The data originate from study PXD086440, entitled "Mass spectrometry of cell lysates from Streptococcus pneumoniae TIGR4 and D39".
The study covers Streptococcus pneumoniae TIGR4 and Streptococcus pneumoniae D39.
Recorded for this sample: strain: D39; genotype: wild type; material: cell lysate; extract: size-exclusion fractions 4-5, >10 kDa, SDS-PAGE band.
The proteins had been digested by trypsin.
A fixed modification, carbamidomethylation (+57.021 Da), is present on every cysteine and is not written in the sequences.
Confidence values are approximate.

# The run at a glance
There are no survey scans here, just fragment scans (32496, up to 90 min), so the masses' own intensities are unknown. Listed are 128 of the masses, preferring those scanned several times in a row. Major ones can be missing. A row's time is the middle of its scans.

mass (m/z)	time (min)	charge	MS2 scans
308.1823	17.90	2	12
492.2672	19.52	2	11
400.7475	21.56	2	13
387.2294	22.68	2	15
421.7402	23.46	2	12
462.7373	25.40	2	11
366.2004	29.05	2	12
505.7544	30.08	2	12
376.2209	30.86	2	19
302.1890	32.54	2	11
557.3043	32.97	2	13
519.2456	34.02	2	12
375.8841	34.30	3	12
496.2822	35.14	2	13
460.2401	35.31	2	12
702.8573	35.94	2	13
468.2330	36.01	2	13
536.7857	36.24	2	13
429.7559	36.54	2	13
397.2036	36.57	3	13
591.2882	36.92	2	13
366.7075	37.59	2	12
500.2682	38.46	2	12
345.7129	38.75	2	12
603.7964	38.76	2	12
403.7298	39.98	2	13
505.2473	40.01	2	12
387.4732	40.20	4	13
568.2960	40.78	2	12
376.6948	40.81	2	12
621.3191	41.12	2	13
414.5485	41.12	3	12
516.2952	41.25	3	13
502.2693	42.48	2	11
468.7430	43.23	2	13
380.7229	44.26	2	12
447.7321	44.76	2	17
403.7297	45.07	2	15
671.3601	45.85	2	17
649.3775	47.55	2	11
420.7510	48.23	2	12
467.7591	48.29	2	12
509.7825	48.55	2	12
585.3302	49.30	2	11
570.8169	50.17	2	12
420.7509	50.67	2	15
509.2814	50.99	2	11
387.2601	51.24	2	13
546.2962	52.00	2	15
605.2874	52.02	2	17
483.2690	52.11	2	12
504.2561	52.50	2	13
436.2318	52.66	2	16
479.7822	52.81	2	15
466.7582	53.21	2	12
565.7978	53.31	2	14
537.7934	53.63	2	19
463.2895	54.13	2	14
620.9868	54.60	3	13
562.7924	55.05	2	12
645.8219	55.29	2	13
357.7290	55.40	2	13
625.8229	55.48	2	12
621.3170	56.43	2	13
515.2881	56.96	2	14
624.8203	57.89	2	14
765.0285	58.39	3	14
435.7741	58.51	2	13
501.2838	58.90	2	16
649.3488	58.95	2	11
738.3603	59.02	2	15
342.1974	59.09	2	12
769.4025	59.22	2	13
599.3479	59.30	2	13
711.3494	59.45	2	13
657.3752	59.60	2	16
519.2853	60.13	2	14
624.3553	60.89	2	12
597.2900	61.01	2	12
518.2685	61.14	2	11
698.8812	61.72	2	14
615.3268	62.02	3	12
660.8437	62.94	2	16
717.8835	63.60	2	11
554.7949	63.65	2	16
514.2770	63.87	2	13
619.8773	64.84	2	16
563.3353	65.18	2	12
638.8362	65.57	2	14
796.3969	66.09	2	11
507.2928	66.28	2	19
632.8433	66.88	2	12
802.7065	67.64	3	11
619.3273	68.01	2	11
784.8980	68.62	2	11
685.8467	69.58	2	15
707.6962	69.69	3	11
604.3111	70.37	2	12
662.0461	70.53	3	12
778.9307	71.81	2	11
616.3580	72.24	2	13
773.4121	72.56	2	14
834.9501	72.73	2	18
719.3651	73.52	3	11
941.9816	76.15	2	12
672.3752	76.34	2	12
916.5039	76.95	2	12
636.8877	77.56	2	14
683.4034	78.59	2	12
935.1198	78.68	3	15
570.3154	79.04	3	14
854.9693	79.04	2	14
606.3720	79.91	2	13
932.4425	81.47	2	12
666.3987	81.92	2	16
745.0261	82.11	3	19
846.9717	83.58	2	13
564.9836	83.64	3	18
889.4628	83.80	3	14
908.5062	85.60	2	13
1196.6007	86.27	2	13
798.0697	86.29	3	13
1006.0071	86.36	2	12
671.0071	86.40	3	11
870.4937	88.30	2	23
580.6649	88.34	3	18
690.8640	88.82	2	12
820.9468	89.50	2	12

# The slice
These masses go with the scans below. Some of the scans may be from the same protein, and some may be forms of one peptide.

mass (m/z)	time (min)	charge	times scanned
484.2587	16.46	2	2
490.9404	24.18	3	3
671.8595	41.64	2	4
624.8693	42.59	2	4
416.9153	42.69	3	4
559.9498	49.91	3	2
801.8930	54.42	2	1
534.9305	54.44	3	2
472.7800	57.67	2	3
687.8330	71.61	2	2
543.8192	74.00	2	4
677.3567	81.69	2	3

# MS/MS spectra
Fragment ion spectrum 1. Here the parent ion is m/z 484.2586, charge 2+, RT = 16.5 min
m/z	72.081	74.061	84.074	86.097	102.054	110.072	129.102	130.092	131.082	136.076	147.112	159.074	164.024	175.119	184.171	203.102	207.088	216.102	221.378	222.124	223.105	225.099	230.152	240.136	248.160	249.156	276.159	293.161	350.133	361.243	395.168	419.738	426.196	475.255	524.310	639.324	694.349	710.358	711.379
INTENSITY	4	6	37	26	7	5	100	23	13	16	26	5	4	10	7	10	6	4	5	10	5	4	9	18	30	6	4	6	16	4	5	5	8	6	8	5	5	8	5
Call: EKADYITK
Match confidence: 0.99
Explained peaks: y1 = 147.11, y2 = 248.16, y3 = 361.24, y4 = 524.31, y5 = 639.32, y6 = 710.36, y7^2 = 419.74, y1-H2O = 129.10, b2-H2O = 240.14, b4-H2O = 426.20, a1 = 102.05, a2 = 230.15, precursor-H2O^2 = 475.26, int. ADY = 350.13, Imm-T = 74.06, Imm-L/I = 86.10, Imm-Y = 136.08

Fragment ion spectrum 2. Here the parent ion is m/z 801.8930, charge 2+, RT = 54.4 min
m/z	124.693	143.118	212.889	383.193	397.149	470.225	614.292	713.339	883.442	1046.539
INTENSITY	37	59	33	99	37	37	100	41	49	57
Call: QEGIEYGLVGSHDAK
Match confidence: 0.60
Explained peaks: y6 = 614.29, y10 = 1046.54, int. GSHD = 397.15

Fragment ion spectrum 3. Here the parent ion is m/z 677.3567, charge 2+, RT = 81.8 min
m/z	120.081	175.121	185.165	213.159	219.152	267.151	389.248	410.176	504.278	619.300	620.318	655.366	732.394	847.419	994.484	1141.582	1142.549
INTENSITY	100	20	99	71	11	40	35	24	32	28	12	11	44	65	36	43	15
Call: IVFFDIDDTLR
Match confidence: 0.99
Explained peaks: y1 = 175.12, y3 = 389.25, y4 = 504.28, y5 = 619.30, y6 = 732.39, y7 = 847.42, y8 = 994.48, b2 = 213.16, a2 = 185.17, Imm-F = 120.08

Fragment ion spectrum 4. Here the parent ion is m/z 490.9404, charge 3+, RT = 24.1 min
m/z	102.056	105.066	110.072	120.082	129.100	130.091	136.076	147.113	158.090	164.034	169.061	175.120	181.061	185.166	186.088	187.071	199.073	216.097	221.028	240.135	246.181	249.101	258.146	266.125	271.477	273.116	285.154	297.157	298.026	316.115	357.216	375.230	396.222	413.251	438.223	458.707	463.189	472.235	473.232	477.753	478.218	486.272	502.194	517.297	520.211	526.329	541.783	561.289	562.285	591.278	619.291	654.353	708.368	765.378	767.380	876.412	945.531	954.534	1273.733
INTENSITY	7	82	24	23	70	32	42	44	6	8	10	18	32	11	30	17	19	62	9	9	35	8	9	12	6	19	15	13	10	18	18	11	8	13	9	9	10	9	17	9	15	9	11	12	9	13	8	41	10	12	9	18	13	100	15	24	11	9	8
Call: KGQVIYQHQIEK
Match confidence: 0.99
Explained peaks: y1 = 147.11, y4 = 517.30, y5 = 654.35, b4 = 413.25, b5 = 526.33, b8 = 954.53, b8^2 = 477.75, b9^2 = 541.78, y2-H2O = 258.15, y6-NH3 = 765.38, b3-NH3 = 297.16, b4-NH3 = 396.22, int. GQV = 285.15, Imm-H = 110.07, Imm-Y = 136.08

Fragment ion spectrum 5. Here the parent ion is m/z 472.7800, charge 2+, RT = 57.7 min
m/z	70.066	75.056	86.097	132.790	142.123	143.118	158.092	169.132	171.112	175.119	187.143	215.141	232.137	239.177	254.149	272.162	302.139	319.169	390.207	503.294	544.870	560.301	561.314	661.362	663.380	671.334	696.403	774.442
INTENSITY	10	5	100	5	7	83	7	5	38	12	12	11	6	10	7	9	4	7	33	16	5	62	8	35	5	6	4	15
Call: GILTGIASGR
Match confidence: 0.99
Explained peaks: y1 = 175.12, y2 = 232.14, y3 = 319.17, y4 = 390.21, y5 = 503.29, y7 = 661.36, y8 = 774.44, b2 = 171.11, y1-NH3 = 158.09, a2 = 143.12, Imm-L/I = 86.10

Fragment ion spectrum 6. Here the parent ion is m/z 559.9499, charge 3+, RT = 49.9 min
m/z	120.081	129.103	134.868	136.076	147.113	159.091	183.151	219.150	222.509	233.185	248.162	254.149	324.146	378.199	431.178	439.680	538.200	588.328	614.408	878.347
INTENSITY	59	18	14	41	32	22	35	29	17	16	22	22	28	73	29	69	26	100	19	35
Call: WHQHSSDIVPISGSK
Match confidence: 0.90
Explained peaks: y1 = 147.11, y4 = 378.20, y6 = 588.33, b2 = 324.15, b7 = 878.35, b7^2 = 439.68, y1-H2O = 129.10, Imm-W = 159.09

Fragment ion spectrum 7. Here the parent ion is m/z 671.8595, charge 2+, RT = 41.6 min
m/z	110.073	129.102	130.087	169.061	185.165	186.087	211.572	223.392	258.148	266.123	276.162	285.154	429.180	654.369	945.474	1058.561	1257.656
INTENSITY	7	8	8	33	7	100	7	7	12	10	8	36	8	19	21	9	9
Call: GQVIYQHQIEK
Match confidence: 0.90
Explained peaks: y5 = 654.37, y7 = 945.47, y8 = 1058.56, b2 = 186.09, b3 = 285.15, y1-H2O = 129.10, y1-NH3 = 130.09, y2-H2O = 258.15, b2-NH3 = 169.06, int. QH = 266.12, Imm-H = 110.07

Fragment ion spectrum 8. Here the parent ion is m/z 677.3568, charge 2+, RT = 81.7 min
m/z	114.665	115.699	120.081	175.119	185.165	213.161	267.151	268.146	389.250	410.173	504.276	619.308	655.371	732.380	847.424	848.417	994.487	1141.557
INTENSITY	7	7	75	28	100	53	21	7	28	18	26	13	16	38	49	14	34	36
The same precursor as scan 3 and at about the same time. Shared peaks include scan 3's b2, y1, y3, y4, y5, y6, y7 and y8.
Call: IVFFDIDDTLR
Match confidence: 0.99
Explained peaks: y1 = 175.12, y3 = 389.25, y4 = 504.28, y5 = 619.31, y6 = 732.38, y7 = 847.42, y8 = 994.49, y9 = 1141.56, b2 = 213.16, a2 = 185.17, int. FFD = 410.17, Imm-F = 120.08

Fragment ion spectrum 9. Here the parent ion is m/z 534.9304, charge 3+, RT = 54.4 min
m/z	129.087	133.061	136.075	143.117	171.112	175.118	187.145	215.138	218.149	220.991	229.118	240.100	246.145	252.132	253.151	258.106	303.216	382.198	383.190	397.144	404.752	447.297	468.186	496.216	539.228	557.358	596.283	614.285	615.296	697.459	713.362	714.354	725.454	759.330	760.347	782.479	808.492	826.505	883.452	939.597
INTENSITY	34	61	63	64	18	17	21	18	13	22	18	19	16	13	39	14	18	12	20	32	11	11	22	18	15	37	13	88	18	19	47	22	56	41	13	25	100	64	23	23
Call: QEGIEYGLVGSHDAK
Match confidence: 0.90
Explained peaks: y2 = 218.15, y6 = 614.29, y7 = 713.36, y9 = 883.45, b2 = 258.11, y6-H2O = 596.28, b2-H2O = 240.10, b7-H2O = 759.33, int. GSHD = 397.14, Imm-Y = 136.08

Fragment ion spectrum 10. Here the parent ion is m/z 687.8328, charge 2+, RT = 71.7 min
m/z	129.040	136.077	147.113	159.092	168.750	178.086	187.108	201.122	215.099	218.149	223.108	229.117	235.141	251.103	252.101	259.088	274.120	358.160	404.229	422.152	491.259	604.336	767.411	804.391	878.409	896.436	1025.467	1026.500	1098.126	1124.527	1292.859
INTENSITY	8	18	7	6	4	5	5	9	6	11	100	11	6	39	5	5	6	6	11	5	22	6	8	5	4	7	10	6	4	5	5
Call: SYVEEYISWAK
Match confidence: 0.99
Explained peaks: y1 = 147.11, y2 = 218.15, y3 = 404.23, y4 = 491.26, y5 = 604.34, y6 = 767.41, y7 = 896.44, b2 = 251.10, y2-NH3 = 201.12, a2 = 223.11, int. VE = 229.12, int. SW = 274.12, int. VEE = 358.16, int. EEY = 422.15, Imm-Y = 136.08, Imm-W = 159.09

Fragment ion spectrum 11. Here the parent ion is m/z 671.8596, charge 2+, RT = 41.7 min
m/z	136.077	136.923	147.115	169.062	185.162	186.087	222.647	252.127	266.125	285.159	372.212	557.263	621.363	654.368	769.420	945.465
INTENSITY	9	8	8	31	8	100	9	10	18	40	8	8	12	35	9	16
Same precursor as scan 7 and at about the same time. Recurring here: that scan's b2, b3 and y5.
Call: GQVIYQHQIEK
Match confidence: 0.99
Explained peaks: y1 = 147.12, y5 = 654.37, b2 = 186.09, b3 = 285.16, y3-NH3 = 372.21, b2-NH3 = 169.06, Imm-Y = 136.08

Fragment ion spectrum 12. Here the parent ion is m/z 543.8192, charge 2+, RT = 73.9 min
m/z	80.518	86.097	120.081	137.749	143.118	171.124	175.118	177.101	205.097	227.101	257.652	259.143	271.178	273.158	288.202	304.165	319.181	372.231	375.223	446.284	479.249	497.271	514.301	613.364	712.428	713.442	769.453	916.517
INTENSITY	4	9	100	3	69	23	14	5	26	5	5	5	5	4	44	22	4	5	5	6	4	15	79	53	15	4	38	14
Call: GIFGVVPEIR
Match confidence: 0.99
Explained peaks: y1 = 175.12, y2 = 288.20, y4 = 514.30, y5 = 613.36, y6 = 712.43, y7 = 769.45, y8 = 916.52, y2-NH3 = 271.18, y4-NH3 = 497.27, a2 = 143.12, int. FG-CO = 177.10, int. FG = 205.10, int. PE = 227.10, int. FGV = 304.17, Imm-L/I = 86.10, Imm-F = 120.08

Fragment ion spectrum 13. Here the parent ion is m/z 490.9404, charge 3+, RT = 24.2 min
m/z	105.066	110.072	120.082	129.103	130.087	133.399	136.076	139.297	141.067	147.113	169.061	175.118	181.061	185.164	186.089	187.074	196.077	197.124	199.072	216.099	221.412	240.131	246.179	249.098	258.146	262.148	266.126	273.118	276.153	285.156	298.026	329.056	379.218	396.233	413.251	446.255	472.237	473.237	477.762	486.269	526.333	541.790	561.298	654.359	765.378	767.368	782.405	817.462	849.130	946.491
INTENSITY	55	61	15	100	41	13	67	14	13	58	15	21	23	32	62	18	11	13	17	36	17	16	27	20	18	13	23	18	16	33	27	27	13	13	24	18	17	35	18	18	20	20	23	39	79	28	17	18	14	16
The same precursor as scan 4 and at about the same time. The peaks in common include that scan's b4, b5, b8^2, b9^2, y1 and y5.
Call: KGQVIYQHQIEK
Match confidence: 0.99
Explained peaks: y1 = 147.11, y2 = 276.15, y5 = 654.36, y6 = 782.41, y7^2 = 473.24, b4 = 413.25, b5 = 526.33, b7 = 817.46, b8^2 = 477.76, b9^2 = 541.79, y1-H2O = 129.10, y1-NH3 = 130.09, y2-H2O = 258.15, y6-NH3 = 765.38, int. GQV = 285.16, Imm-H = 110.07, Imm-Y = 136.08

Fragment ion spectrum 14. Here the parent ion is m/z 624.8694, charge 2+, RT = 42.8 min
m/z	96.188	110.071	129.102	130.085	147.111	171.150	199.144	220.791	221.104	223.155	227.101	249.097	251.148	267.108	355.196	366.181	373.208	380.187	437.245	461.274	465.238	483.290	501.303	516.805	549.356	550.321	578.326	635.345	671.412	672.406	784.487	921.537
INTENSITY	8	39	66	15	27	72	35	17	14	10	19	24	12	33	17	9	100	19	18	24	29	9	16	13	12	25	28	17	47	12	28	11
Call: VVEHLGLKPEK
Match confidence: 0.99
Explained peaks: y1 = 147.11, y3 = 373.21, y4 = 501.30, y6 = 671.41, y7 = 784.49, y8 = 921.54, y8^2 = 461.27, b2 = 199.14, b4 = 465.24, b5 = 578.33, b6 = 635.35, y1-H2O = 129.10, y1-NH3 = 130.09, y3-H2O = 355.20, y4-H2O = 483.29, y9-H2O^2 = 516.81, a2 = 171.15, a4 = 437.25, int. HL-CO = 223.16, int. PE = 227.10, int. EH-H2O = 249.10, int. HL = 251.15, int. EH = 267.11, int. EHL = 380.19, Imm-H = 110.07

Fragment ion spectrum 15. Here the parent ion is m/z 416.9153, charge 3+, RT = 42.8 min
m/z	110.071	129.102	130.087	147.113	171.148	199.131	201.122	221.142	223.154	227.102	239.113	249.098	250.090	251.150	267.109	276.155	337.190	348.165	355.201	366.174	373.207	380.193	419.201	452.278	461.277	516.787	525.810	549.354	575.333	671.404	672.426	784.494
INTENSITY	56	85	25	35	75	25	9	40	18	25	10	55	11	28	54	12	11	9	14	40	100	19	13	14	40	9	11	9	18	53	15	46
The same neutral mass as scan 14, at another charge and at about the same time. The peaks in common include scan 14's y1, y3, y6, y7 and y8^2.
Call: VVEHLGLKPEK
Match confidence: 0.99
Explained peaks: y1 = 147.11, y2 = 276.16, y3 = 373.21, y4^2 = 251.15, y6 = 671.40, y7 = 784.49, y8^2 = 461.28, y9^2 = 525.81, y10^2 = 575.33, y1-H2O = 129.10, y1-NH3 = 130.09, y3-H2O = 355.20, y8-H2O^2 = 452.28, y9-H2O^2 = 516.79, a2 = 171.15, int. PE = 227.10, int. EH-CO = 239.11, int. EH-H2O = 249.10, int. EH = 267.11, int. VEH-H2O = 348.17, int. VEH = 366.17, int. EHL = 380.19, Imm-H = 110.07

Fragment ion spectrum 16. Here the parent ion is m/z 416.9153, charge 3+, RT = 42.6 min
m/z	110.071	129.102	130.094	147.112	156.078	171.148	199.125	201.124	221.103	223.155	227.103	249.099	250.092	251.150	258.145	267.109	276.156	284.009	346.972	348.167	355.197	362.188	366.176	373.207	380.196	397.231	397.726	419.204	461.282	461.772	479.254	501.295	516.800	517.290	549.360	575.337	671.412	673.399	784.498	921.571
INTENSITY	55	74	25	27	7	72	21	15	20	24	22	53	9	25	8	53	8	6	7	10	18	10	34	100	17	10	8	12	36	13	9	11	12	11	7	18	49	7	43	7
The same precursor as scan 15 and at about the same time. Shared peaks include scan 15's y1, y2, y3, y6, y7, y8^2 and y10^2.
Call: VVEHLGLKPEK
Match confidence: 0.99
Explained peaks: y1 = 147.11, y2 = 276.16, y3 = 373.21, y4 = 501.30, y6 = 671.41, y7 = 784.50, y8^2 = 461.28, y10^2 = 575.34, y1-H2O = 129.10, y2-H2O = 258.15, y3-H2O = 355.20, y9-H2O^2 = 516.80, y9-NH3^2 = 517.29, a2 = 171.15, int. HL-CO = 223.16, int. PE = 227.10, int. EH-H2O = 249.10, int. HL = 251.15, int. EH = 267.11, int. VEH-H2O = 348.17, int. VEH = 366.18, int. EHL = 380.20, Imm-H = 110.07

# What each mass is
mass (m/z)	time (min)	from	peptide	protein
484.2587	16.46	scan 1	EKADYITK	peptidylprolyl isomerase (A0A0H2ZLJ0)
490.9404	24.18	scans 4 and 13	KGQVIYQHQIEK	peptidylprolyl isomerase (A0A0H2ZLJ0)
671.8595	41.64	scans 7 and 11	GQVIYQHQIEK	peptidylprolyl isomerase (A0A0H2ZLJ0)
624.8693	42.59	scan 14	VVEHLGLKPEK	peptidylprolyl isomerase (A0A0H2ZLJ0)
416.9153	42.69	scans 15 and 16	VVEHLGLKPEK	peptidylprolyl isomerase (A0A0H2ZLJ0)
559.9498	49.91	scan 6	WHQHSSDIVPISGSK	peptidylprolyl isomerase (A0A0H2ZLJ0)
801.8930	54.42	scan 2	QEGIEYGLVGSHDAK (uncertain)	peptidylprolyl isomerase (A0A0H2ZLJ0), if the peptide is right
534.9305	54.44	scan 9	QEGIEYGLVGSHDAK	peptidylprolyl isomerase (A0A0H2ZLJ0)
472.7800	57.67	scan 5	GILTGIASGR	peptidylprolyl isomerase (A0A0H2ZLJ0)
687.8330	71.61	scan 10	SYVEEYISWAK	peptidylprolyl isomerase (A0A0H2ZLJ0)
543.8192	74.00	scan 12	GIFGVVPEIR	peptidylprolyl isomerase (A0A0H2ZLJ0)
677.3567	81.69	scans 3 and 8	IVFFDIDDTLR	peptidylprolyl isomerase (A0A0H2ZLJ0)

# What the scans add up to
- Scans 1, 3, 4, 5, 6, 7, 8, 9, 10, 11, 12, 13, 14, 15 and 16: 10 peptides of peptidylprolyl isomerase (SPD_1367, A0A0H2ZLJ0). These scans cover residues 14-24, 46-65, 84-121, 180-194, 201-211 and 243-250 of its 466 residues. Scan 2 may belong here too.